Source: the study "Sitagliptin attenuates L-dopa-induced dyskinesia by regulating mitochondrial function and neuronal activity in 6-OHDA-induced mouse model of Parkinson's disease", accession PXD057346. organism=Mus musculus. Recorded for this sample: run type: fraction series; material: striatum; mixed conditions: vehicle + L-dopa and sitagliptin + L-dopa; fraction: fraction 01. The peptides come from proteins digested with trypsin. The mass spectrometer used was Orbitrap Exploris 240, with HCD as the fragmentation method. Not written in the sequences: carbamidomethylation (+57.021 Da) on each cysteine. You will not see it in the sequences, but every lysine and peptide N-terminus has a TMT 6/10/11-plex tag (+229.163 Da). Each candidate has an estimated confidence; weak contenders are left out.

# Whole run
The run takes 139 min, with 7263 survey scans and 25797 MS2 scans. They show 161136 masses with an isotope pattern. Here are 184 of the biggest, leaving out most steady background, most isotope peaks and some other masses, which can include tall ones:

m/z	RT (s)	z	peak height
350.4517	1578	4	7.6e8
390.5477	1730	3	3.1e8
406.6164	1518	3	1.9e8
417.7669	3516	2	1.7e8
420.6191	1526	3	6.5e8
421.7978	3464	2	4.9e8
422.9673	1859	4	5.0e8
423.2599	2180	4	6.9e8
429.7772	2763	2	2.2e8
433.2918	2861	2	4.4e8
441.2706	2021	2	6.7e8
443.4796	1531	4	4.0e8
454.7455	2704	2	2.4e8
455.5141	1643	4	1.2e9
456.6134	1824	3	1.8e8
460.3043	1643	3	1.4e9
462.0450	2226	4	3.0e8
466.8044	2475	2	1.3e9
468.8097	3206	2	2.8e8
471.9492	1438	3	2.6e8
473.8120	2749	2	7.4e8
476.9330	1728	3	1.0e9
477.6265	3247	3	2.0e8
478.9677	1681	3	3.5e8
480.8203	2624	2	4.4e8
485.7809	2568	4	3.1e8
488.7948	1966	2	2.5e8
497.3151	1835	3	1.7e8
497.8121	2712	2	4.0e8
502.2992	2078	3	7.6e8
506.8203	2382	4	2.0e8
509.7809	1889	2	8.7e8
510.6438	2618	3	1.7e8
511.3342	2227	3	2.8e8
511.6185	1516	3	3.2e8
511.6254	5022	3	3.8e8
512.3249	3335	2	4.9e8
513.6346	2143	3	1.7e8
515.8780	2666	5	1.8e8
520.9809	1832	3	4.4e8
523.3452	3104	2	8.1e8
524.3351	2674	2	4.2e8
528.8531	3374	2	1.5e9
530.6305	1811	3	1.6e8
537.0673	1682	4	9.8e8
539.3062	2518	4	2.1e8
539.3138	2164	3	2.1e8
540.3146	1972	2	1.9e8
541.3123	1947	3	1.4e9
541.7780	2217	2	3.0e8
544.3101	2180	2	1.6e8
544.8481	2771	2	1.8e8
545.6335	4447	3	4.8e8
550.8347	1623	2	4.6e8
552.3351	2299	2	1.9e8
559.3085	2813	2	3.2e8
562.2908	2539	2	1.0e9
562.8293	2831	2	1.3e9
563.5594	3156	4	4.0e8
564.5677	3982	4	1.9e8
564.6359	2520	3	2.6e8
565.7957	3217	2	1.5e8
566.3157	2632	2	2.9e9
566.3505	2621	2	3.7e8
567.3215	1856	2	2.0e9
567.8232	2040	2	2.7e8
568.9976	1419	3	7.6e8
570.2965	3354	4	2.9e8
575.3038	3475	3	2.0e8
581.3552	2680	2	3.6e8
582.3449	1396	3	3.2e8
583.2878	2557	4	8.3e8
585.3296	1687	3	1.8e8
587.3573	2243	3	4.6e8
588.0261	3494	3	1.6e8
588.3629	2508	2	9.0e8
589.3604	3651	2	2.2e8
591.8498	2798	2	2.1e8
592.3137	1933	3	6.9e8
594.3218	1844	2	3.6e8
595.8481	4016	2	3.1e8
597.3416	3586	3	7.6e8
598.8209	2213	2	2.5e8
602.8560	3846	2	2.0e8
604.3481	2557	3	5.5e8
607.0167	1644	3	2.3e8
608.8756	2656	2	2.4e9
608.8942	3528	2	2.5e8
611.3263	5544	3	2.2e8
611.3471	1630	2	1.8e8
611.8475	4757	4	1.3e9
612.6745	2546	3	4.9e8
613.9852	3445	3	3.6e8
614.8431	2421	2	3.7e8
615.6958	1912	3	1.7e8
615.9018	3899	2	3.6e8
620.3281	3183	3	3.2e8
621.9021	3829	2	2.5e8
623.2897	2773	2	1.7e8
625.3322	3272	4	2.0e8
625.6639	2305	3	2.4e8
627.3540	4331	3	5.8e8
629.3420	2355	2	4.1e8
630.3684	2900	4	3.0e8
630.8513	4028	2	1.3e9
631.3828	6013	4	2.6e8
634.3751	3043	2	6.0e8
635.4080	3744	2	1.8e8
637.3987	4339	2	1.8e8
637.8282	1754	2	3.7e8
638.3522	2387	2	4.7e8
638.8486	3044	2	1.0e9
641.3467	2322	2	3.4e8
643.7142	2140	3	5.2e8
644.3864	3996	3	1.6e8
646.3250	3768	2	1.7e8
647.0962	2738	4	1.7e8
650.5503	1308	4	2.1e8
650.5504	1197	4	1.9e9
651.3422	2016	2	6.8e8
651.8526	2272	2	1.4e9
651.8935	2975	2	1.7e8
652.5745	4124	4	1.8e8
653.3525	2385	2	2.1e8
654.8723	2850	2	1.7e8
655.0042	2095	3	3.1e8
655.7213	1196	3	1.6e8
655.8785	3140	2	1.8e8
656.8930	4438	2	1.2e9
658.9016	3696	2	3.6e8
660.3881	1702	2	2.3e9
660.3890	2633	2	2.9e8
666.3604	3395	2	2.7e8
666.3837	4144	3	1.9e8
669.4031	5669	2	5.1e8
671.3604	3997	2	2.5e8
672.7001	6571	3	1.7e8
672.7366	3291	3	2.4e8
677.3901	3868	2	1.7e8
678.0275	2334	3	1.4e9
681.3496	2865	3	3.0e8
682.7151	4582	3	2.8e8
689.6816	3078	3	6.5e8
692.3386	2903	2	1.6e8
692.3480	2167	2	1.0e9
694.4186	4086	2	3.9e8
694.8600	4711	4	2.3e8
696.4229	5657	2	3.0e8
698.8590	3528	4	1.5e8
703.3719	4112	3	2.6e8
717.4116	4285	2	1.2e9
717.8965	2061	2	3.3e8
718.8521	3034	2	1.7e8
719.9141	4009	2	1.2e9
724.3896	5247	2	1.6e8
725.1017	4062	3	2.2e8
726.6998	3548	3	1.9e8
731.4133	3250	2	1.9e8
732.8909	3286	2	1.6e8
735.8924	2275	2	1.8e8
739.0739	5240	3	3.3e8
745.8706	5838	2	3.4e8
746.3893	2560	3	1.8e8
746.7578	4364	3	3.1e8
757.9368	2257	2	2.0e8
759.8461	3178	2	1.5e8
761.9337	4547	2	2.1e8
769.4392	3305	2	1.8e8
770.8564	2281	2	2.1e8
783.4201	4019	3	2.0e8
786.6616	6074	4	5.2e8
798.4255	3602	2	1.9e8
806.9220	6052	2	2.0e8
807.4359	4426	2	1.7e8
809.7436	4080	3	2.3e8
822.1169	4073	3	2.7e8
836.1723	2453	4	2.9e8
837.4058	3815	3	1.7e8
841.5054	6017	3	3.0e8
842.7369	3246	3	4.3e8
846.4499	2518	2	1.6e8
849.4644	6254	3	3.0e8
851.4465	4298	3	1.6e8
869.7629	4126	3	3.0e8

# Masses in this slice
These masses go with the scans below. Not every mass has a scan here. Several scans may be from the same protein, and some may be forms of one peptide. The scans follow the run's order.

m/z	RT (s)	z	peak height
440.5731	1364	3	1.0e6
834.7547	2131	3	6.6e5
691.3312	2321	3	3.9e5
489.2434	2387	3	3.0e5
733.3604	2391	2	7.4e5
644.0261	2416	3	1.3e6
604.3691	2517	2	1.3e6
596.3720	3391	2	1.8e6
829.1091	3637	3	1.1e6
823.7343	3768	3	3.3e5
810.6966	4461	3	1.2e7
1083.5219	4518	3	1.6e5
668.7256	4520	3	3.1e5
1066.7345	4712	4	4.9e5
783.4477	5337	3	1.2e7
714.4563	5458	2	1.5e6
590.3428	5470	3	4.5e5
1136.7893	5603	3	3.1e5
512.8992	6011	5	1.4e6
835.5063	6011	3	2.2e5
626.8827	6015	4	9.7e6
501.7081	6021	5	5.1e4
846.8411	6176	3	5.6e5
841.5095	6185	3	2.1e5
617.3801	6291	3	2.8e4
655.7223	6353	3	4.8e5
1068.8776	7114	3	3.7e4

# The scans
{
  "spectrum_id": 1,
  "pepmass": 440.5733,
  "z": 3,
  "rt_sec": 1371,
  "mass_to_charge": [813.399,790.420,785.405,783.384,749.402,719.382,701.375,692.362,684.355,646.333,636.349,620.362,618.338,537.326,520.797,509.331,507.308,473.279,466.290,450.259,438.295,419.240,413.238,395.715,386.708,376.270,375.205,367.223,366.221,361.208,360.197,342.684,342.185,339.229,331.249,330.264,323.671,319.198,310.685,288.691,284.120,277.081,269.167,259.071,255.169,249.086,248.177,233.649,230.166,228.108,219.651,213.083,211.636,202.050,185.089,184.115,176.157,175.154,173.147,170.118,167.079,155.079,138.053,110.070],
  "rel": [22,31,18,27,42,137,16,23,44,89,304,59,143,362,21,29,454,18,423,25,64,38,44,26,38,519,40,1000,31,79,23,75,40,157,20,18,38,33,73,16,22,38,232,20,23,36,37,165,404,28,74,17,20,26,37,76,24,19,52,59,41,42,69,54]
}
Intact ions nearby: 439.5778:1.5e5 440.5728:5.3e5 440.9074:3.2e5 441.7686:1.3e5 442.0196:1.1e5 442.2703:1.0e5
Plausible peptides: {"HVAM(ox)EMK": "99%"}
From: Adenylate cyclase type 5 (Adcy5, P84309) (or a close relative)
Fragment matches:
376.270  y(1)
507.308  y(2)
636.349  y(3)
783.384  y(4)
367.223  b(1)
184.115  b(1)^2
466.290  b(2)
233.649  b(2)^2
537.326  b(3)
269.167  b(3)^2
684.355  b(4)
342.684  b(4)^2
813.399  b(5)
618.338  y(3)-H2O
719.382  y(4)-CH4SO
790.420  y(5)-CH4SO
620.362  b(4)-CH4SO
749.402  b(5)-CH4SO
339.229  a(1)
438.295  a(2)
509.331  a(3)
785.405  a(5)
419.240  precursor-CH4SO^3
249.086  internal-M(ox)E-CO
259.071  internal-M(ox)E-H2O
277.081  internal-M(ox)E
110.070  imm H
230.166  whole tag

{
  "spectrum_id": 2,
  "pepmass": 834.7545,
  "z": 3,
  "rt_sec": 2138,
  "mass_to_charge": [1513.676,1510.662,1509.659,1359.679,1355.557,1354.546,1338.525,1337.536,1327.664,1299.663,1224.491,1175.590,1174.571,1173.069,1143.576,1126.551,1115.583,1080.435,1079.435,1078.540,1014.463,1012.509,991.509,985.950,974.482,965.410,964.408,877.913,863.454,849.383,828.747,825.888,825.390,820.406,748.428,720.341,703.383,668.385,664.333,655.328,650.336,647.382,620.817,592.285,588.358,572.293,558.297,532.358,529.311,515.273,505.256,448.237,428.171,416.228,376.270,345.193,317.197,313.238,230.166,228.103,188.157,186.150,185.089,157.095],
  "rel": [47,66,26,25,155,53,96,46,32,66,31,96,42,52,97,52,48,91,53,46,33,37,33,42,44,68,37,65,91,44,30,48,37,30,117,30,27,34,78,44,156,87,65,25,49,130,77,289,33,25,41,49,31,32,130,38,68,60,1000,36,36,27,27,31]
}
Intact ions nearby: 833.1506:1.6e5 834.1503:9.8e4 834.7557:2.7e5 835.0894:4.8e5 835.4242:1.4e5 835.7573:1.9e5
Plausible peptides: {"DALREQSNPSPSQDTDGVK": "99%"}
From: Signal-induced proliferation-associated 1-like protein 3 (Sipa1l3, G3X9J0)
Fragment matches:
376.270  y(1)
532.358  y(3)
647.382  y(4)
748.428  y(5)
863.454  y(6)
991.509  y(7)
1078.540  y(8)
1175.590  y(9)
1359.679  y(11)
345.193  b(1)
416.228  b(2)
529.311  b(3)
515.273  b(7)^2
1143.576  b(8)
572.293  b(8)^2
620.817  b(9)^2
1327.664  b(10)
664.333  b(10)^2
820.406  b(13)^2
877.913  b(14)^2
985.950  b(16)^2
1014.463  b(17)^2
974.482  y(7)-NH3
668.385  b(4)-NH3
1012.509  b(7)-NH3
1126.551  b(8)-NH3
655.328  b(10)-H2O^2
317.197  a(1)
1115.583  a(8)
1299.663  a(10)
828.747  precursor-H2O^3
157.095  internal-GV
185.089  internal-PS
428.171  internal-PSQD
230.166  whole tag

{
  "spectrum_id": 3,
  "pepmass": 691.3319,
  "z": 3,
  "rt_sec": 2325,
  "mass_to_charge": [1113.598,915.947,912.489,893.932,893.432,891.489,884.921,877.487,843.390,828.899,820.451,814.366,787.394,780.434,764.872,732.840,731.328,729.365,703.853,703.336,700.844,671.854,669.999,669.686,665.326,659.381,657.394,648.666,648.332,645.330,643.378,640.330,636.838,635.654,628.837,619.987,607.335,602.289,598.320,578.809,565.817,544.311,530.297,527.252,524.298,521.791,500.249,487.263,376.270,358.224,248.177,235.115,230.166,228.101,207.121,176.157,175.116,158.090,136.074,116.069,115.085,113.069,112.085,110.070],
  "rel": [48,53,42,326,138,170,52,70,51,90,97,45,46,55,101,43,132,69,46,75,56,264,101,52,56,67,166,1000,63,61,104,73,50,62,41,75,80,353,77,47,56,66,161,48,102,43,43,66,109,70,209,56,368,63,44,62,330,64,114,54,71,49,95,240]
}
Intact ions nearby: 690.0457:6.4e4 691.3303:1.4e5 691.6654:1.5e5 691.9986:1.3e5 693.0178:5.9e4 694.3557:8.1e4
Plausible peptides: {"QEDEM(ox)M(ox)RAYLQQLR": "99%"}
From: Actin-related protein 2/3 complex subunit 3 (Arpc3, Q9JM76)
Fragment matches:
175.116  y(1)
544.311  y(4)
657.394  y(5)
820.451  y(6)
891.489  y(7)
524.298  y(8)^2
358.224  b(1)
487.263  b(2)
602.289  b(3)
731.328  b(4)
158.090  y(1)-NH3
814.366  b(5)-CH4SO
703.336  a(4)
669.999  precursor-CH4SO^3
112.085  imm R-NH3
136.074  imm Y
230.166  whole tag

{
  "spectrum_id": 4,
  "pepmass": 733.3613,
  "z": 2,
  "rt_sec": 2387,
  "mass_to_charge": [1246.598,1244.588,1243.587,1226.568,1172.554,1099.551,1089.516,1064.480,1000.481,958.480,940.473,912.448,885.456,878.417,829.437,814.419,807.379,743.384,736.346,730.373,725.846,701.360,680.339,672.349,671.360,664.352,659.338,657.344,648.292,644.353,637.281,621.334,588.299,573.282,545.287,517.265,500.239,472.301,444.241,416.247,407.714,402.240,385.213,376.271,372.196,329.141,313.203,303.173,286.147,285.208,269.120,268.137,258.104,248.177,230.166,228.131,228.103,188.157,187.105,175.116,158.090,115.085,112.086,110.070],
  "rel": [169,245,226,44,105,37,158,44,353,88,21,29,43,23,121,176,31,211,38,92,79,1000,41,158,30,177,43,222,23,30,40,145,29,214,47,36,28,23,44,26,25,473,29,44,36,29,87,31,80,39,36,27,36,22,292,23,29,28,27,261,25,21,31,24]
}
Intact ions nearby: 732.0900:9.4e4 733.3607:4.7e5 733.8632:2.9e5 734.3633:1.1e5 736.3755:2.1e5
Plausible peptides: {"M(ox)MEVAAADVQR": "95%"}
From: Cytosolic non-specific dipeptidase (Cndp2, Q9D1A2)
Fragment matches:
175.116  y(1)
303.173  y(2)
402.240  y(3)
517.265  y(4)
588.299  y(5)
659.338  y(6)
730.373  y(7)
829.437  y(8)
958.480  y(9)
1089.516  y(10)
637.281  b(3)
736.346  b(4)
807.379  b(5)
878.417  b(6)
1064.480  b(8)
158.090  y(1)-NH3
286.147  y(2)-NH3
385.213  y(3)-NH3
500.239  y(4)-NH3
940.473  y(9)-H2O
444.241  b(2)-CH4SO
573.282  b(3)-CH4SO
672.349  b(4)-CH4SO
743.384  b(5)-CH4SO
814.419  b(6)-CH4SO
885.456  b(7)-CH4SO
1000.481  b(8)-CH4SO
1099.551  b(9)-CH4SO
701.360  precursor-CH4SO^2
258.104  internal-AAD
329.141  internal-AAAD
112.086  imm R-NH3
230.166  whole tag

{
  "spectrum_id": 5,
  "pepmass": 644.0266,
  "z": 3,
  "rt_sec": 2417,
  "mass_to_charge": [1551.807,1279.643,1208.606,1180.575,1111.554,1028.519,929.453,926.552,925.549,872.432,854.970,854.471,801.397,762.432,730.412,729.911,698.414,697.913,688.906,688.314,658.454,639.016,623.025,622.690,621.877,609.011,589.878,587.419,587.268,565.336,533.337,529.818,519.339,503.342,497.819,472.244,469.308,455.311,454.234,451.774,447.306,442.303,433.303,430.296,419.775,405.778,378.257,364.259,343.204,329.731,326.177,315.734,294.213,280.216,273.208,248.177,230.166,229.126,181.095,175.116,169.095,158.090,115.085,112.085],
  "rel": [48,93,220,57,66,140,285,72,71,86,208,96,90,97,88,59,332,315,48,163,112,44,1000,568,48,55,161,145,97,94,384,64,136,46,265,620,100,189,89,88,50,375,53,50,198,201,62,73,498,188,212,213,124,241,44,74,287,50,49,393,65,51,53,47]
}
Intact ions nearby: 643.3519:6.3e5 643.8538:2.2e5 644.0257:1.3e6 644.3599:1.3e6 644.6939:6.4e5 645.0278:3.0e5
Plausible peptides: {"KAPM(ox)VGALTDEPAR": "99%"}
From: Protein phosphatase 1 regulatory subunit 3F (Ppp1r3f, Q9JIG4)
Fragment matches:
175.116  y(1)
343.204  y(3)
472.244  y(4)
587.268  y(5)
688.314  y(6)
801.397  y(7)
872.432  y(8)
929.453  y(9)
1028.519  y(10)
587.419  b(1)
294.213  b(1)^2
658.454  b(2)
329.731  b(2)^2
378.257  b(3)^2
451.774  b(4)^2
529.818  b(6)^2
565.336  b(7)^2
621.877  b(8)^2
729.911  b(10)^2
158.090  y(1)-NH3
229.126  y(2)-NH3
326.177  y(3)-NH3
454.234  y(4)-H2O
1111.554  y(11)-CH4SO
1208.606  y(12)-CH4SO
1279.643  y(13)-CH4SO
622.690  precursor-CH4SO^3
112.085  imm R-NH3
230.166  whole tag
623.025  precursor-CH4SO^3+i
730.412  b(10)^2+i

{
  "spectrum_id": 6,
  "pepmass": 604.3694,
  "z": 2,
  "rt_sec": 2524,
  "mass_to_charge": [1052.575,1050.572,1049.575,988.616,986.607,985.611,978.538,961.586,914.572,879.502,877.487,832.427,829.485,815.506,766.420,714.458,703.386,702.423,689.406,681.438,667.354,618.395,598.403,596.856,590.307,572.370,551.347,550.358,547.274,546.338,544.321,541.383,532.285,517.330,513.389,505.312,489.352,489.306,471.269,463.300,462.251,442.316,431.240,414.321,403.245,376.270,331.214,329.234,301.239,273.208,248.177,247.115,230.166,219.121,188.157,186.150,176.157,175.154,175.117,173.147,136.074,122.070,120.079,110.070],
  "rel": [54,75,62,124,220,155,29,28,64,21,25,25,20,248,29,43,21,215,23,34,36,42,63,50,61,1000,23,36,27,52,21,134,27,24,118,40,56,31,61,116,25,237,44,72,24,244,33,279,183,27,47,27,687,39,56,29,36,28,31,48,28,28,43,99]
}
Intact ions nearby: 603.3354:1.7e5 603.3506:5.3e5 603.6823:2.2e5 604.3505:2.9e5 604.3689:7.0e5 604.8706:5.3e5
Plausible peptides: {"VIVGM(ox)SK": "99%"}
From: Protein phosphatase 1 regulatory subunit 3F (Ppp1r3f, Q9JIG4)
Fragment matches:
376.270  y(1)
463.300  y(2)
667.354  y(4)
766.420  y(5)
879.502  y(6)
329.234  b(1)
442.316  b(2)
541.383  b(3)
598.403  b(4)
546.338  y(3)-CH4SO
702.423  y(5)-CH4SO
815.506  y(6)-CH4SO
681.438  b(5)-CH4SO
301.239  a(1)
414.321  a(2)
513.389  a(3)
572.370  precursor-CH4SO^2
230.166  whole tag

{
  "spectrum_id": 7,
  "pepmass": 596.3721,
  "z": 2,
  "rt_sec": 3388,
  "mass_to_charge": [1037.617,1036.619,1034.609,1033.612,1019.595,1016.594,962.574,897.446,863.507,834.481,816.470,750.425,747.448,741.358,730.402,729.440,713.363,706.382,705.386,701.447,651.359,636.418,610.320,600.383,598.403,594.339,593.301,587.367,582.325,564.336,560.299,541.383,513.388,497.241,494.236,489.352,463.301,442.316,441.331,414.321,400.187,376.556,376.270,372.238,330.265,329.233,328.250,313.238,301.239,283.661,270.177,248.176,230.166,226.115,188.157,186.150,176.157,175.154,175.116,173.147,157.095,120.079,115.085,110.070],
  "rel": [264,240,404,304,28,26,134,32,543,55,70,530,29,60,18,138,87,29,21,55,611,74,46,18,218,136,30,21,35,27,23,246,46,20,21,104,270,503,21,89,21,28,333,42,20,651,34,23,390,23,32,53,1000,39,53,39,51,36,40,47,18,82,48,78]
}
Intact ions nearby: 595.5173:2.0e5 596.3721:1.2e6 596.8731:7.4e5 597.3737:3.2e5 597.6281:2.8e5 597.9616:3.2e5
Relative to scan 6, this peptide measures about 15.99 Da lighter. Recurring here: that scan's b(1), b(2), b(3), b(4), y(1) and y(2). Shifted by that mass: scan 6's y(4) to 651.359, y(5) to 750.425, y(6) to 863.507.
Plausible peptides: {"VIVGMSK": "99%"}
From: Protein phosphatase 1 regulatory subunit 3F (Ppp1r3f, Q9JIG4)
Fragment matches:
376.270  y(1)
463.301  y(2)
594.339  y(3)
651.359  y(4)
750.425  y(5)
863.507  y(6)
329.233  b(1)
442.316  b(2)
541.383  b(3)
598.403  b(4)
729.440  b(5)
816.470  b(6)
301.239  a(1)
414.321  a(2)
513.388  a(3)
701.447  a(5)
587.367  precursor-H2O^2
157.095  internal-VG
270.177  internal-IVG
230.166  whole tag

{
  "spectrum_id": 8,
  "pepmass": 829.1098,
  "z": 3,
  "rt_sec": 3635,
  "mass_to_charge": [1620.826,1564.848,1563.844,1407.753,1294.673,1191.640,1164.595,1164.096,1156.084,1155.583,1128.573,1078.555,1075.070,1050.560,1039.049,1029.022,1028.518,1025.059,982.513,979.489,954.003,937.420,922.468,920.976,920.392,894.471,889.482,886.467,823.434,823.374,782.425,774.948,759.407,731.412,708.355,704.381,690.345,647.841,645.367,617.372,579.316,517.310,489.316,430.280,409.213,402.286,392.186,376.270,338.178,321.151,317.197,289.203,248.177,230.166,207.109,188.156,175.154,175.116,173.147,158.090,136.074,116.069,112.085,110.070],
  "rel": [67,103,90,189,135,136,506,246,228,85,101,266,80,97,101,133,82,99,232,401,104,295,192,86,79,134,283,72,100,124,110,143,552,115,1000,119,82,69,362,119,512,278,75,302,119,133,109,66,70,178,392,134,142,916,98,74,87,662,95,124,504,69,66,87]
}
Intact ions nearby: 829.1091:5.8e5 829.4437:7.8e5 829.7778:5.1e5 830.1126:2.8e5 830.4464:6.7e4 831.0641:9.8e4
Plausible peptides: {"SLSQNYGVLKNDEGIAYR": "99%"}
From: Peroxiredoxin-2 (Prdx2, Q61171)
Fragment matches:
175.116  y(1)
338.178  y(2)
409.213  y(3)
579.316  y(5)
708.355  y(6)
823.374  y(7)
937.420  y(8)
1294.673  y(9)
647.841  y(9)^2
1407.753  y(10)
704.381  y(10)^2
1563.844  y(12)
782.425  y(12)^2
920.976  y(14)^2
1028.518  y(16)^2
317.197  b(1)
430.280  b(2)
517.310  b(3)
645.367  b(4)
759.407  b(5)
922.468  b(6)
979.489  b(7)
1078.555  b(8)
1191.640  b(9)
774.948  b(10)^2
889.482  b(12)^2
954.003  b(13)^2
982.513  b(14)^2
1039.049  b(15)^2
158.090  y(1)-NH3
321.151  y(2)-NH3
392.186  y(3)-NH3
690.345  y(6)-H2O
920.392  y(8)-NH3
289.203  a(1)
402.286  a(2)
489.316  a(3)
617.372  a(4)
731.412  a(5)
894.471  a(6)
1050.560  a(8)
823.434  precursor-NH3^3
112.085  imm R-NH3
136.074  imm Y
230.166  whole tag
1029.022  y(16)^2+i
1564.848  y(12)+i

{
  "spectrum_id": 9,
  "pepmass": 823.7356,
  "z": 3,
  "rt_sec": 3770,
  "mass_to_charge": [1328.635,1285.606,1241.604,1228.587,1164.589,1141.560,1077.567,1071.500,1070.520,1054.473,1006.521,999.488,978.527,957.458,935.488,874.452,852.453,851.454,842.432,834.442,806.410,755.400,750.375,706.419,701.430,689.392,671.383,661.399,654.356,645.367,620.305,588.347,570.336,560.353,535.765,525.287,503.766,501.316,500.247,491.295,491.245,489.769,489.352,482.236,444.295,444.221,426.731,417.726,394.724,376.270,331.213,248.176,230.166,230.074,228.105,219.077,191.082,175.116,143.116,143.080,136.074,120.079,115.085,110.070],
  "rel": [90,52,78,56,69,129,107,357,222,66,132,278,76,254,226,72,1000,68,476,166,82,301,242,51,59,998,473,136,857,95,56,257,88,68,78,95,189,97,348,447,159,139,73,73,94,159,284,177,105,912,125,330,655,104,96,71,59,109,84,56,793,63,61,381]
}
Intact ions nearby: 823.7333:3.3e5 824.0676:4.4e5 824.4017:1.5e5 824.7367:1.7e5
Plausible peptides: {"TIGSTYM(ox)AASGLNDSTYDK": "99%"}
From: Adenylate cyclase type 5 (Adcy5, P84309)
Fragment matches:
376.270  y(1)
491.295  y(2)
654.356  y(3)
755.400  y(4)
842.432  y(5)
957.458  y(6)
1071.500  y(7)
1241.604  y(9)
1328.635  y(10)
331.213  b(1)
444.295  b(2)
501.316  b(3)
588.347  b(4)
689.392  b(5)
852.453  b(6)
999.488  b(7)
1070.520  b(8)
1141.560  b(9)
1228.587  b(10)
1285.606  b(11)
1054.473  y(7)-NH3
570.336  b(4)-H2O
671.383  b(5)-H2O
834.442  b(6)-H2O
935.488  b(7)-CH4SO
1006.521  b(8)-CH4SO
1077.567  b(9)-CH4SO
1164.589  b(10)-CH4SO
560.353  a(4)
661.399  a(5)
115.085  internal-AA-CO
143.080  internal-AA
191.082  internal-M(ox)A-CO
219.077  internal-M(ox)A
230.074  internal-ND
136.074  imm Y
230.166  whole tag

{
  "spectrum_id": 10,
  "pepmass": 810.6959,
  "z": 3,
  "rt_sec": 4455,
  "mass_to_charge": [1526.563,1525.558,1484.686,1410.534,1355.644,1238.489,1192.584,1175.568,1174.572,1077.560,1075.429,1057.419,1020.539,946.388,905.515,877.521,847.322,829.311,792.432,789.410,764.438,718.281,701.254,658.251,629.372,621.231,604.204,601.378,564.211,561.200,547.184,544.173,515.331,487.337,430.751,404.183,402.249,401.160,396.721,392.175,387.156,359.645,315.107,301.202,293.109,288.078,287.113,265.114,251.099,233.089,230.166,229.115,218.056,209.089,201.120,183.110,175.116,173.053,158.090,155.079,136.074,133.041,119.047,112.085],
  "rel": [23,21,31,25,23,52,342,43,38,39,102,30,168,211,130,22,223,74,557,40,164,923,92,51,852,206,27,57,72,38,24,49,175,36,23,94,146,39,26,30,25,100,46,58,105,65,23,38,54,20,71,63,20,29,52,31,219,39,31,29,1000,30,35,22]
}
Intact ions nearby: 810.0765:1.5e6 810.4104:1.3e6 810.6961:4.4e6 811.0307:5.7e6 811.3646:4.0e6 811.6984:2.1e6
Plausible peptides: {"ATLNYLN(deam)GDYEVEPGCGGDR": "99%"}
From: Adenylate cyclase type 5 (Adcy5, P84309)
Fragment matches:
175.116  y(1)
404.183  y(4)
564.211  y(5)
621.231  y(6)
718.281  y(7)
359.645  y(7)^2
847.322  y(8)
946.388  y(9)
1075.429  y(10)
1238.489  y(11)
1410.534  y(13)
1525.558  y(14)
301.202  b(1)
402.249  b(2)
515.331  b(3)
629.372  b(4)
792.432  b(5)
905.515  b(6)
1020.539  b(7)
1077.560  b(8)
1192.584  b(9)
1355.644  b(10)
1484.686  b(11)
158.090  y(1)-NH3
387.156  y(4)-NH3
547.184  y(5)-NH3
604.204  y(6)-NH3
701.254  y(7)-NH3
829.311  y(8)-H2O
1057.419  y(10)-H2O
1174.572  b(9)-H2O
1175.568  b(9)-NH3
487.337  a(3)
601.378  a(4)
764.438  a(5)
877.521  a(6)
155.079  internal-PG
173.053  internal-N(deam)G
201.120  internal-LN(deam)-CO
218.056  internal-GC
229.115  internal-LN(deam)
265.114  internal-YE-CO
288.078  internal-N(deam)GD
293.109  internal-YE
315.107  internal-PGC
392.175  internal-YLN(deam)
401.160  internal-LN(deam)GD
544.173  internal-PGCGGD
112.085  imm R-NH3
133.041  imm C(cam)
136.074  imm Y
230.166  whole tag
1526.563  y(14)+i

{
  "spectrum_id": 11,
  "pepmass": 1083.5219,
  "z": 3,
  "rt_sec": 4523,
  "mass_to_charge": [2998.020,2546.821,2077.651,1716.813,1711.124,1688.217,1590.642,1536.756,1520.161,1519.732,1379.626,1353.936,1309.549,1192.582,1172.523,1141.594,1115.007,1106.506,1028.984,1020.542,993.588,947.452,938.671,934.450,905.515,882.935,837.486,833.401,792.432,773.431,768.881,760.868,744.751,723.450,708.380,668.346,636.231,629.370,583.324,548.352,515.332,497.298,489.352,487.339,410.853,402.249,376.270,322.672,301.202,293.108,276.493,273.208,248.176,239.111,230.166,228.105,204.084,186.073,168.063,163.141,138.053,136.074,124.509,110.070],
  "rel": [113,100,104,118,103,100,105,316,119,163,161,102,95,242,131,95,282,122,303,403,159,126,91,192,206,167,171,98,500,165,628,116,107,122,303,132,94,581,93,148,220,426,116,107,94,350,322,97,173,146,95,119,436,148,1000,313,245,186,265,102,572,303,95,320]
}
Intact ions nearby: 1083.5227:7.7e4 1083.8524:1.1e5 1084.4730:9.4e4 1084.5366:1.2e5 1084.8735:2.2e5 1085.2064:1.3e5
Compared with scan 10, this peptide measures about 818.48 Da heavier. Recurring here: scan 10's b(1), b(2), b(3), b(4), b(5), b(6), b(7) and b(9). Moved by the same mass, divided by the ion's charge: that scan's y(1) to 993.588 (y(6) here), y(7) to 1536.756 (y(12) here), y(7)^2 to 768.881 (y(12)^2 here).
Plausible peptides: {"ATLNYLN(deam)GDYEVEPGCGGDRNAYLK": "99%"}
From: Adenylate cyclase type 5 (Adcy5, P84309)
Fragment matches:
376.270  y(1)
489.352  y(2)
723.450  y(4)
837.486  y(5)
993.588  y(6)
497.298  y(6)^2
583.324  y(8)^2
1536.756  y(12)
768.881  y(12)^2
833.401  y(13)^2
882.935  y(14)^2
947.452  y(15)^2
1028.984  y(16)^2
1115.007  y(18)^2
1172.523  y(19)^2
301.202  b(1)
402.249  b(2)
515.332  b(3)
629.370  b(4)
792.432  b(5)
905.515  b(6)
1020.542  b(7)
1192.582  b(9)
1519.732  y(12)-NH3
273.208  a(1)
487.339  a(3)
293.108  internal-YE
136.074  imm Y
230.166  whole tag

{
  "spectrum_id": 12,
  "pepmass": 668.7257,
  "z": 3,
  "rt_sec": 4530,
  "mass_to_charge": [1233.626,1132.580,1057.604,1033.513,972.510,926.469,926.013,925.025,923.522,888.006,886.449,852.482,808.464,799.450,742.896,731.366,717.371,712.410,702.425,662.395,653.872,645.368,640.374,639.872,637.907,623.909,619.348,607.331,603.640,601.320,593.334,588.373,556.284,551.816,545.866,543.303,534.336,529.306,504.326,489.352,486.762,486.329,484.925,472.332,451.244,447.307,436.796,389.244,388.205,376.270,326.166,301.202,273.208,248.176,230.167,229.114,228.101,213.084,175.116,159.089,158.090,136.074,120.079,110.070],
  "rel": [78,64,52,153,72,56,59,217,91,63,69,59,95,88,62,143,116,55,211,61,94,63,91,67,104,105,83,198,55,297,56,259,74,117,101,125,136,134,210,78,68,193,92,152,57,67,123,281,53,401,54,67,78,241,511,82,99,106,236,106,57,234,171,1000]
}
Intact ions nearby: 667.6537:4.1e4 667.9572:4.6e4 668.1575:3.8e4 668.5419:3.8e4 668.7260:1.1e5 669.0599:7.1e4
Plausible peptides: {"ALKTVFGVEPDLTR": "99%"}
From: Cytosolic non-specific dipeptidase (Cndp2, Q9D1A2)
Fragment matches:
175.116  y(1)
389.244  y(3)
601.320  y(5)
886.449  y(8)
1033.513  y(9)
1132.580  y(10)
1233.626  y(11)
852.482  y(13)^2
301.202  b(1)
436.796  b(4)^2
486.329  b(5)^2
588.373  b(7)^2
637.907  b(8)^2
702.425  b(9)^2
808.464  b(11)^2
158.090  y(1)-NH3
273.208  a(1)
326.166  internal-VEP
120.079  imm F
230.167  whole tag

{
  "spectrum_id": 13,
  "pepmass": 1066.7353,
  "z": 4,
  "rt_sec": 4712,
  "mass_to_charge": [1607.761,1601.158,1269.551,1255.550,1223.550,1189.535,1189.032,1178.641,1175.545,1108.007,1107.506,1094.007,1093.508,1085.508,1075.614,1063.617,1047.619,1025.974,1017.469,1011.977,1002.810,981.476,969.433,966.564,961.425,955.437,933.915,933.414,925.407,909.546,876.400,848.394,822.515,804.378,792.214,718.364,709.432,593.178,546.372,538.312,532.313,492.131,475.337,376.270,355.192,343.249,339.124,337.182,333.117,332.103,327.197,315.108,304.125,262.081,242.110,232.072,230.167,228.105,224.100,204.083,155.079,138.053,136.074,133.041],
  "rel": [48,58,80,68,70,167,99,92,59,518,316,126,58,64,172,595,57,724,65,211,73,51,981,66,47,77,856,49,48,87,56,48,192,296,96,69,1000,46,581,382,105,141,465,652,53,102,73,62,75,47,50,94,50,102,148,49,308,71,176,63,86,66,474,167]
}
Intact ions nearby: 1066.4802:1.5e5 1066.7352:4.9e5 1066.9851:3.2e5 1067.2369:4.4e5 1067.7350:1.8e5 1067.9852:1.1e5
Plausible peptides: {"LTCNKPCCDSGDAIYYCATCSEDPGSIYAVK selected as M+1": "99%"}
From: Inactive tyrosine-protein kinase PRAG1 (Prag1, Q571I4)
Fragment matches:
376.270  y(1)
475.337  y(2)
546.372  y(3)
709.432  y(4)
822.515  y(5)
909.546  y(6)
966.564  y(7)
1063.617  y(8)
532.313  y(8)^2
1178.641  y(9)
343.249  b(1)
718.364  b(4)
1075.614  b(5)
538.312  b(5)^2
1607.761  b(9)
804.378  b(9)^2
876.400  b(11)^2
933.915  b(12)^2
969.433  b(13)^2
1025.974  b(14)^2
1107.506  b(15)^2
1189.032  b(16)^2
925.407  b(12)-NH3^2
1017.469  b(14)-NH3^2
1047.619  a(5)
155.079  internal-PG
224.100  internal-PGS-H2O
232.072  internal-CA
242.110  internal-PGS
262.081  internal-TC
315.108  internal-CAT-H2O
332.103  internal-SED
333.117  internal-CAT
355.192  internal-PGSI
492.131  internal-CSED
133.041  imm C(cam)
136.074  imm Y
230.167  whole tag
1108.007  b(15)^2+i
1189.535  b(16)^2+i

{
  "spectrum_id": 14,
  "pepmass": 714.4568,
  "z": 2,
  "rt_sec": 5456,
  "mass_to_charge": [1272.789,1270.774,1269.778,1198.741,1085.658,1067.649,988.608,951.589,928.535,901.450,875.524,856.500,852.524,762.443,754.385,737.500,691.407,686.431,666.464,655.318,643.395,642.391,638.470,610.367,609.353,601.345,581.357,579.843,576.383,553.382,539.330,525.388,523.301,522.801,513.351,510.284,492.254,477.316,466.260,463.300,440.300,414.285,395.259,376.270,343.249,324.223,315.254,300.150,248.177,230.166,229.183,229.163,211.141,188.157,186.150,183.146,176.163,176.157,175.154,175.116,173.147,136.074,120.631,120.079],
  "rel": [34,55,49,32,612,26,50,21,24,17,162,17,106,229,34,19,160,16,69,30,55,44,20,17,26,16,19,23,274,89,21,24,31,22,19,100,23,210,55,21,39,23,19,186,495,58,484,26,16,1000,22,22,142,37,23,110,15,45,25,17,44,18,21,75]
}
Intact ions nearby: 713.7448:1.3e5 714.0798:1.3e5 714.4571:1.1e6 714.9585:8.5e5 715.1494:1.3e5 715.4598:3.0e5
Plausible peptides: {"IPLLADVTK": "99%"}
From: Peroxiredoxin-2 (Prdx2, Q61171)
Fragment matches:
376.270  y(1)
477.316  y(2)
576.383  y(3)
691.407  y(4)
762.443  y(5)
875.524  y(6)
988.608  y(7)
1085.658  y(8)
343.249  b(1)
440.300  b(2)
553.382  b(3)
666.464  b(4)
737.500  b(5)
852.524  b(6)
951.589  b(7)
1067.649  y(8)-H2O
315.254  a(1)
525.388  a(3)
638.470  a(4)
183.146  internal-PL-CO
211.141  internal-PL
300.150  internal-LAD
324.223  internal-PLL
395.259  internal-PLLA
510.284  internal-PLLAD
609.353  internal-PLLADV
230.166  whole tag

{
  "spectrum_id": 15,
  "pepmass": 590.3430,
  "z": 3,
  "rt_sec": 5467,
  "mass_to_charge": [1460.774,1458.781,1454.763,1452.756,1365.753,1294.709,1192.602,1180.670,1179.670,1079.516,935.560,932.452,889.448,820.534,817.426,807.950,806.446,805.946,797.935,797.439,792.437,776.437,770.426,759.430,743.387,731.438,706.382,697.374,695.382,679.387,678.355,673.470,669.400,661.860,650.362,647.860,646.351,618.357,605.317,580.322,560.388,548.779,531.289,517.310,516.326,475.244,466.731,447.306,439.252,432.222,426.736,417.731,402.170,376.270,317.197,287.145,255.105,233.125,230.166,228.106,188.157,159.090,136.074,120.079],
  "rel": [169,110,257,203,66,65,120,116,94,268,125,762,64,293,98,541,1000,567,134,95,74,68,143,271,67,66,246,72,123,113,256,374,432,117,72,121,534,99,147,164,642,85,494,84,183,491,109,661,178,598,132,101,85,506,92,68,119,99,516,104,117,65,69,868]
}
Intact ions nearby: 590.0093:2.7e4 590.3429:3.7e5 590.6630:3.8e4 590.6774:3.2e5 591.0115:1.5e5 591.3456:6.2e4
Plausible peptides: {"SDVFRDFLLAK": "99%"}
From: Signal-induced proliferation-associated 1-like protein 3 (Sipa1l3, G3X9J0)
Fragment matches:
376.270  y(1)
447.306  y(2)
560.388  y(3)
673.470  y(4)
820.534  y(5)
935.560  y(6)
669.400  y(9)^2
317.197  b(1)
432.222  b(2)
531.289  b(3)
678.355  b(4)
417.731  b(5)^2
475.244  b(6)^2
548.779  b(7)^2
605.317  b(8)^2
661.860  b(9)^2
697.374  b(10)^2
817.426  b(5)-NH3
932.452  b(6)-NH3
466.731  b(6)-NH3^2
1079.516  b(7)-NH3
1192.602  b(8)-NH3
650.362  a(4)
120.079  imm F
230.166  whole tag

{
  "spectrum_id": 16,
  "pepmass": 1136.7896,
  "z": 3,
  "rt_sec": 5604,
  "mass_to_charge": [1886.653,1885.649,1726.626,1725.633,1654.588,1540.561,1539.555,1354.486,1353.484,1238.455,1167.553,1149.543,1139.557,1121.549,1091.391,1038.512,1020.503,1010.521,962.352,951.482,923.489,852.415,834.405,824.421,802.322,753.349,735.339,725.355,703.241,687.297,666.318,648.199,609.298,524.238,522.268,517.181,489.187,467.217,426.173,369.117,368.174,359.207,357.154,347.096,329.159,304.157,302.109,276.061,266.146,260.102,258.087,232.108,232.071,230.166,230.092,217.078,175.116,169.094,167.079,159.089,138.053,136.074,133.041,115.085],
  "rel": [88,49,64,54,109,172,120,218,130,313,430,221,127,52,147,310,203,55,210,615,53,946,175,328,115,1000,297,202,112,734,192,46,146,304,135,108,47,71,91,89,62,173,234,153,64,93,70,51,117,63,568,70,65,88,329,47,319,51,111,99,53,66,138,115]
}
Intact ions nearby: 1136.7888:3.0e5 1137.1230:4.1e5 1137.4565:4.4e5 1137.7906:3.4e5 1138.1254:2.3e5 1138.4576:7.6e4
Plausible peptides: {"EYSGSVVSEPCVCADWDFECDYGYER": "99%"}
From: VPS10 domain-containing receptor SorCS3 (Sorcs3, Q8VI51)
Fragment matches:
175.116  y(1)
304.157  y(2)
467.217  y(3)
524.238  y(4)
687.297  y(5)
802.322  y(6)
962.352  y(7)
1091.391  y(8)
1238.455  y(9)
1353.484  y(10)
1539.555  y(11)
1654.588  y(12)
1725.633  y(13)
1885.649  y(14)
359.207  b(1)
522.268  b(2)
609.298  b(3)
666.318  b(4)
753.349  b(5)
852.415  b(6)
951.482  b(7)
1038.512  b(8)
1167.553  b(9)
735.339  b(5)-H2O
834.405  b(6)-H2O
1020.503  b(8)-H2O
1149.543  b(9)-H2O
725.355  a(5)
824.421  a(6)
923.489  a(7)
1010.521  a(8)
1139.557  a(9)
217.078  internal-SE
230.092  internal-PC-CO
232.071  internal-CA
232.108  internal-CV-CO
258.087  internal-PC
260.102  internal-CV
276.061  internal-CD
302.109  internal-DW
347.096  internal-CAD
357.154  internal-PCV
517.181  internal-PCVC
703.241  internal-PCVCAD
133.041  imm C(cam)
136.074  imm Y
159.089  imm W
230.166  whole tag
1540.561  y(11)+i
1726.626  y(13)+i
1886.653  y(14)+i

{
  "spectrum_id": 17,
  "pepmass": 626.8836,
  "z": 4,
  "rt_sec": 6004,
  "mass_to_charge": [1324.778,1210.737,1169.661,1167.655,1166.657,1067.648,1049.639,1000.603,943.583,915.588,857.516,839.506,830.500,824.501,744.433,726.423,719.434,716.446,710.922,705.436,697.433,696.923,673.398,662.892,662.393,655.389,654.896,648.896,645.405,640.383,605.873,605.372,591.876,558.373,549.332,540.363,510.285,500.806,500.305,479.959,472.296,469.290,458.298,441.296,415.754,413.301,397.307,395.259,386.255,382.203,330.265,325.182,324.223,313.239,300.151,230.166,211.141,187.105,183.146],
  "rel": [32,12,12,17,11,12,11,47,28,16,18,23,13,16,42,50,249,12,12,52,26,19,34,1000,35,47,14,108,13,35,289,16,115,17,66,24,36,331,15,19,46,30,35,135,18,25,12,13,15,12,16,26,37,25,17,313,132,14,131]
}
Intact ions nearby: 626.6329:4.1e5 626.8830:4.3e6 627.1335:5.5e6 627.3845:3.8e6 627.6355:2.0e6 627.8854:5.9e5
Plausible peptides: {"KEGGLGPLNIPLLADVT(-h2o)K": "85%"}
From: Peroxiredoxin-2 (Prdx2, Q61171)
Fragment matches:
558.373  y(3)
673.398  y(4)
744.433  y(5)
857.516  y(6)
1067.648  y(8)
830.500  b(4)
415.754  b(4)^2
943.583  b(5)
472.296  b(5)^2
1000.603  b(6)
500.806  b(6)^2
549.332  b(7)^2
1210.737  b(8)
605.873  b(8)^2
1324.778  b(9)
662.892  b(9)^2
719.434  b(10)^2
824.501  b(12)^2
441.296  y(2)-H2O
540.363  y(3)-H2O
655.389  y(4)-H2O
726.423  y(5)-H2O
839.506  y(6)-H2O
1049.639  y(8)-H2O
710.922  b(10)-NH3^2
915.588  a(5)
183.146  internal-PL-CO
211.141  internal-PL
300.151  internal-LAD
324.223  internal-IPL
325.182  internal-PLN
382.203  internal-GPLN
395.259  internal-PLLA
510.285  internal-PLLAD
230.166  whole tag

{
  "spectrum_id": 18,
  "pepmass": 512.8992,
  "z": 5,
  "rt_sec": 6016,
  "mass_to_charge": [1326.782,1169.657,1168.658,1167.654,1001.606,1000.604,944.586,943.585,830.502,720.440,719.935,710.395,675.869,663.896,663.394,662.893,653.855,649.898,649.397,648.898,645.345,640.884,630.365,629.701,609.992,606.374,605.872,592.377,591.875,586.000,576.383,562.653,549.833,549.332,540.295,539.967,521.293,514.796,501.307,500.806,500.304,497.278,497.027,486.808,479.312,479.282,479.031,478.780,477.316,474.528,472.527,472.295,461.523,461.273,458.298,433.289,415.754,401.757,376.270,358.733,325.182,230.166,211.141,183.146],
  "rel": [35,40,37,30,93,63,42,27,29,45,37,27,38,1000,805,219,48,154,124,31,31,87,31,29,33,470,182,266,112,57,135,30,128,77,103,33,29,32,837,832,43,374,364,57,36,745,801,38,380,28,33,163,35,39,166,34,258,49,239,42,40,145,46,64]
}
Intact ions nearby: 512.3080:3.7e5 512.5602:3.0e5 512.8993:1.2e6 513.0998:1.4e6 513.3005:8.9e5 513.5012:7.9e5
Against scan 17, this peptide measures about 55.95 Da heavier. The peaks in common include that scan's b(4)^2, b(5), b(5)^2, b(6), b(6)^2, b(7)^2, b(8)^2 and b(9)^2.
Plausible peptides: {"KEGGLGPLNIPLLADVTK + a calcium ion in place of two protons (+37.947 Da) (site open)": "90%"}
From: Peroxiredoxin-2 (Prdx2, Q61171)
Fragment matches:
376.270  y(1)
477.316  y(2)
576.383  y(3)
675.869  y(10)^2
358.733  b(2)^2
830.502  b(4)
415.754  b(4)^2
943.585  b(5)
472.295  b(5)^2
1000.604  b(6)
500.806  b(6)^2
549.332  b(7)^2
605.872  b(8)^2
662.893  b(9)^2
325.182  internal-PLN
230.166  whole tag
501.307  b(6)^2+i

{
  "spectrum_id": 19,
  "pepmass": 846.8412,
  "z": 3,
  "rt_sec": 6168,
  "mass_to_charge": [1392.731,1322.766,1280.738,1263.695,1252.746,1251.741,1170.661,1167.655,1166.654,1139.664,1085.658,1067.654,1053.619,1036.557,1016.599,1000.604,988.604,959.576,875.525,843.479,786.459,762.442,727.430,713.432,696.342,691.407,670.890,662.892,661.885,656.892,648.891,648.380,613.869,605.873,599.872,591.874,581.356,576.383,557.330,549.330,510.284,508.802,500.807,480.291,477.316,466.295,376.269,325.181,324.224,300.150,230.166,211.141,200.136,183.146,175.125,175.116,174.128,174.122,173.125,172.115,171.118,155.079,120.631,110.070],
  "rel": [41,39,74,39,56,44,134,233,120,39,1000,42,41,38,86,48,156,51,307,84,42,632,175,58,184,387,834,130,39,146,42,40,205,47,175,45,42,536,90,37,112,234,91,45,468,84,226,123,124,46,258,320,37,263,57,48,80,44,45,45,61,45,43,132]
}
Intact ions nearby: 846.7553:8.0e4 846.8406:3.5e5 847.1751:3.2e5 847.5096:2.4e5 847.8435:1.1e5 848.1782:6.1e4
Plausible peptides: none found

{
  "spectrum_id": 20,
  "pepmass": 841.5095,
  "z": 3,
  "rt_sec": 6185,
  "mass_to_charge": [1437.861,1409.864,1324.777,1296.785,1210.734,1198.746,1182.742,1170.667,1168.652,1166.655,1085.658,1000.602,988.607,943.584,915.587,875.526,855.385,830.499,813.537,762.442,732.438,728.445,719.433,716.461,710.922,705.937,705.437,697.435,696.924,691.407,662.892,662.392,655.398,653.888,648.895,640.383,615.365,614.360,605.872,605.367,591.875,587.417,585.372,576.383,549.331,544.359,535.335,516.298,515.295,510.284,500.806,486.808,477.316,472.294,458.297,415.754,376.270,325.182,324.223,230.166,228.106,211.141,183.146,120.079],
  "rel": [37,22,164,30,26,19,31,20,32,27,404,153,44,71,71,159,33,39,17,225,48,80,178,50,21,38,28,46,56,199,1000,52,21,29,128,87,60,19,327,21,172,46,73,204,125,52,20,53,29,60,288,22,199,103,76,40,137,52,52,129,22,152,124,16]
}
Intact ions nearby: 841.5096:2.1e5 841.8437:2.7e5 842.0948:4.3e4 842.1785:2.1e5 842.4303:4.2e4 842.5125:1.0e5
Relative to scan 17, the neutral mass is about 18.00 Da heavier. Shared peaks include that scan's b(6), b(6)^2, b(7)^2, b(8), b(8)^2, b(9), b(9)^2 and b(10)^2. Moved by the same mass: that scan's y(3) to 576.383, y(4) to 691.407, y(5) to 762.442, y(6) to 875.526, y(8) to 1085.658.
Plausible peptides: {"KEGGLGPLNIPLLADVTK": "99%"}
From: Peroxiredoxin-2 (Prdx2, Q61171)
Fragment matches:
376.270  y(1)
477.316  y(2)
576.383  y(3)
691.407  y(4)
762.442  y(5)
875.526  y(6)
988.607  y(7)
1085.658  y(8)
1198.746  y(9)
587.417  b(1)
716.461  b(2)
830.499  b(4)
415.754  b(4)^2
943.584  b(5)
472.294  b(5)^2
1000.602  b(6)
500.806  b(6)^2
549.331  b(7)^2
1210.734  b(8)
605.872  b(8)^2
1324.777  b(9)
662.892  b(9)^2
1437.861  b(10)
719.433  b(10)^2
653.888  b(9)-H2O^2
710.922  b(10)-NH3^2
915.587  a(5)
1182.742  a(8)
1296.785  a(9)
1409.864  a(10)
183.146  internal-PL-CO
211.141  internal-PL
324.223  internal-IPL
325.182  internal-PLN
510.284  internal-PLLAD
230.166  whole tag

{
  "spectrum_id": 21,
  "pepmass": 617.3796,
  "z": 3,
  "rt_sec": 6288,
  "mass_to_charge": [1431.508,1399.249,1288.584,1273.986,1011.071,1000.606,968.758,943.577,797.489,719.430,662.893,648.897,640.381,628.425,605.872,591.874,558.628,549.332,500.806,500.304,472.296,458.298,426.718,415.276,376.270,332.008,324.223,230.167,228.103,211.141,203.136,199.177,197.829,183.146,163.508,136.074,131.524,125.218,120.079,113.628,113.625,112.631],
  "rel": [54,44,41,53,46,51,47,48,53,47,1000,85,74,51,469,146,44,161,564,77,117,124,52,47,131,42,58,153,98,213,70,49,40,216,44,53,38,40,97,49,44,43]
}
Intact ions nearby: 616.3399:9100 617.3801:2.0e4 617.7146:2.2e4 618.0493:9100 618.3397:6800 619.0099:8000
Compared with scan 20, the neutral mass is about 672.39 Da lighter. The peaks in common include scan 20's b(5), b(5)^2, b(6), b(6)^2, b(7)^2, b(8)^2, b(9)^2 and b(10)^2. Shifted by that mass: scan 20's y(6) to 203.136 (y(2) here).
Plausible peptides: {"KEGGLGPLNIPLLA": "90%"}
From: Peroxiredoxin-2 (Prdx2, Q61171)
Fragment matches:
203.136  y(2)
943.577  b(5)
472.296  b(5)^2
1000.606  b(6)
500.806  b(6)^2
549.332  b(7)^2
605.872  b(8)^2
662.893  b(9)^2
719.430  b(10)^2
183.146  internal-PL-CO
211.141  internal-PL
324.223  internal-IPL
230.167  whole tag

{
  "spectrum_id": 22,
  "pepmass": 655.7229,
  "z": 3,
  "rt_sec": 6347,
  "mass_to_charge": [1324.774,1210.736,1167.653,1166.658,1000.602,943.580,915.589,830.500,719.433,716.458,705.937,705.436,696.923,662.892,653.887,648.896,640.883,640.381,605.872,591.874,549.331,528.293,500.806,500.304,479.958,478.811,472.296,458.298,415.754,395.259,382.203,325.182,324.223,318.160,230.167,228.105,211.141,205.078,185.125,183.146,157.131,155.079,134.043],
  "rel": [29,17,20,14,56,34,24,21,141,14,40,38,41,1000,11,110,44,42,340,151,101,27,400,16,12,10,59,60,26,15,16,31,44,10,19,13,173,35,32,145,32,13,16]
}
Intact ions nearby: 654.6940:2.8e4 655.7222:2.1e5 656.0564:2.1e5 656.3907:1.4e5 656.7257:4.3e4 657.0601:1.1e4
Compared with scan 21, the neutral mass is about 115.03 Da heavier. Recurring here: that scan's b(5), b(5)^2, b(6), b(6)^2, b(7)^2, b(8)^2, b(9)^2 and b(10)^2. Shifted by that mass: that scan's y(2) to 318.160 (y(3) here).
Plausible peptides: {"KEGGLGPLNIPLLAD": "99%"}
From: Peroxiredoxin-2 (Prdx2, Q61171)
Fragment matches:
134.043  y(1)
205.078  y(2)
318.160  y(3)
528.293  y(5)
716.458  b(2)
830.500  b(4)
415.754  b(4)^2
943.580  b(5)
472.296  b(5)^2
1000.602  b(6)
500.806  b(6)^2
549.331  b(7)^2
1210.736  b(8)
605.872  b(8)^2
1324.774  b(9)
662.892  b(9)^2
719.433  b(10)^2
653.887  b(9)-H2O^2
915.589  a(5)
155.079  internal-GP
157.131  internal-LA-CO
183.146  internal-PL-CO
185.125  internal-LA
211.141  internal-PL
324.223  internal-IPL
325.182  internal-PLN
382.203  internal-GPLN
395.259  internal-PLLA
230.167  whole tag

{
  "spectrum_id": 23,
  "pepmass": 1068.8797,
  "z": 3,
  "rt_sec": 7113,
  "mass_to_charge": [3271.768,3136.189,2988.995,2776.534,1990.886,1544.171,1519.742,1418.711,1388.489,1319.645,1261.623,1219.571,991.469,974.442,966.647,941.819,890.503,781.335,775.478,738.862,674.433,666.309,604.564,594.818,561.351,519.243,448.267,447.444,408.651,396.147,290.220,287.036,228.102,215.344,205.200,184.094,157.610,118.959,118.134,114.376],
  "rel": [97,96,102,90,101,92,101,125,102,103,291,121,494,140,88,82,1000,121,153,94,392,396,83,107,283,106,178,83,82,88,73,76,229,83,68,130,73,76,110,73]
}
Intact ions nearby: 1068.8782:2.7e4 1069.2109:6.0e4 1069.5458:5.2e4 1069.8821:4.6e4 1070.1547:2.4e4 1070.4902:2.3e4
Plausible peptides: not identified

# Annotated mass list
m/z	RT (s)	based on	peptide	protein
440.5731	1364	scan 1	HVAM(ox)EMK	Adcy5 (or a close relative)
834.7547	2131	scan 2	DALREQSNPSPSQDTDGVK	Sipa1l3
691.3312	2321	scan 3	QEDEM(ox)M(ox)RAYLQQLR	Arpc3
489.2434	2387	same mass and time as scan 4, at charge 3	M(ox)MEVAAADVQR	Cndp2
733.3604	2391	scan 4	M(ox)MEVAAADVQR	Cndp2
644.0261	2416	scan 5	KAPM(ox)VGALTDEPAR	Ppp1r3f
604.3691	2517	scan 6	VIVGM(ox)SK	Ppp1r3f
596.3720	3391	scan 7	VIVGMSK	Ppp1r3f
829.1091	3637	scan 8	SLSQNYGVLKNDEGIAYR	Prdx2
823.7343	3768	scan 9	TIGSTYM(ox)AASGLNDSTYDK	Adcy5
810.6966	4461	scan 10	ATLNYLN(deam)GDYEVEPGCGGDR	Adcy5
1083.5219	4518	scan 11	ATLNYLN(deam)GDYEVEPGCGGDRNAYLK	Adcy5
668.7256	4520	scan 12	ALKTVFGVEPDLTR	Cndp2
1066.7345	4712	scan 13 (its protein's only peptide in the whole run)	LTCNKPCCDSGDAIYYCATCSEDPGSIYAVK selected as M+1	Prag1 (rests on one peptide)
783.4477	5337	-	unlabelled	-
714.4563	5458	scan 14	IPLLADVTK	Prdx2
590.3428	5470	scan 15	SDVFRDFLLAK	Sipa1l3
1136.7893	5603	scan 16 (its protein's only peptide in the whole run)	EYSGSVVSEPCVCADWDFECDYGYER	Sorcs3 (rests on one peptide)
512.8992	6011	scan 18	KEGGLGPLNIPLLADVTK with a calcium ion in place of two protons (+37.947 Da) (unlocalised)	Prdx2
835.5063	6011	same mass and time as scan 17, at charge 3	KEGGLGPLNIPLLADVT(-h2o)K	Prdx2
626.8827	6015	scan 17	KEGGLGPLNIPLLADVT(-h2o)K	Prdx2
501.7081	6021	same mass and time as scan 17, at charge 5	KEGGLGPLNIPLLADVT(-h2o)K	Prdx2
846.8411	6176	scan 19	unlabelled	-
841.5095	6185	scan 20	KEGGLGPLNIPLLADVTK	Prdx2
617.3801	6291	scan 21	KEGGLGPLNIPLLA	Prdx2
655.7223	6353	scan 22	KEGGLGPLNIPLLAD	Prdx2
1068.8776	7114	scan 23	unlabelled	-

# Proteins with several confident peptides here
- Scans 1, 9, 10 and 11: 4 peptides of Adenylate cyclase type 5 (Adcy5, P84309). These scans cover residues 440-446, 610-634 and 1125-1143 of its 1262 residues. 1 of the peptides could also come from a close relative.
- Scans 2 and 15: 2 peptides of Signal-induced proliferation-associated 1-like protein 3 (Sipa1l3, G3X9J0). These scans cover residues 85-103 and 783-793 of its 1776 residues.
- Scans 4 and 12: 2 peptides of Cytosolic non-specific dipeptidase (Cndp2, Q9D1A2). These scans cover residues 44-54 and 400-413 of its 475 residues.
- Scans 5, 6 and 7: 2 peptides of Protein phosphatase 1 regulatory subunit 3F (Ppp1r3f, Q9JIG4). These scans cover residues 461-474 and 658-664 of its 799 residues.
- Scans 8, 14, 17, 18, 20, 21 and 22: 5 peptides of Peroxiredoxin-2 (Prdx2, Q61171). These scans cover residues 92-127 of its 198 residues.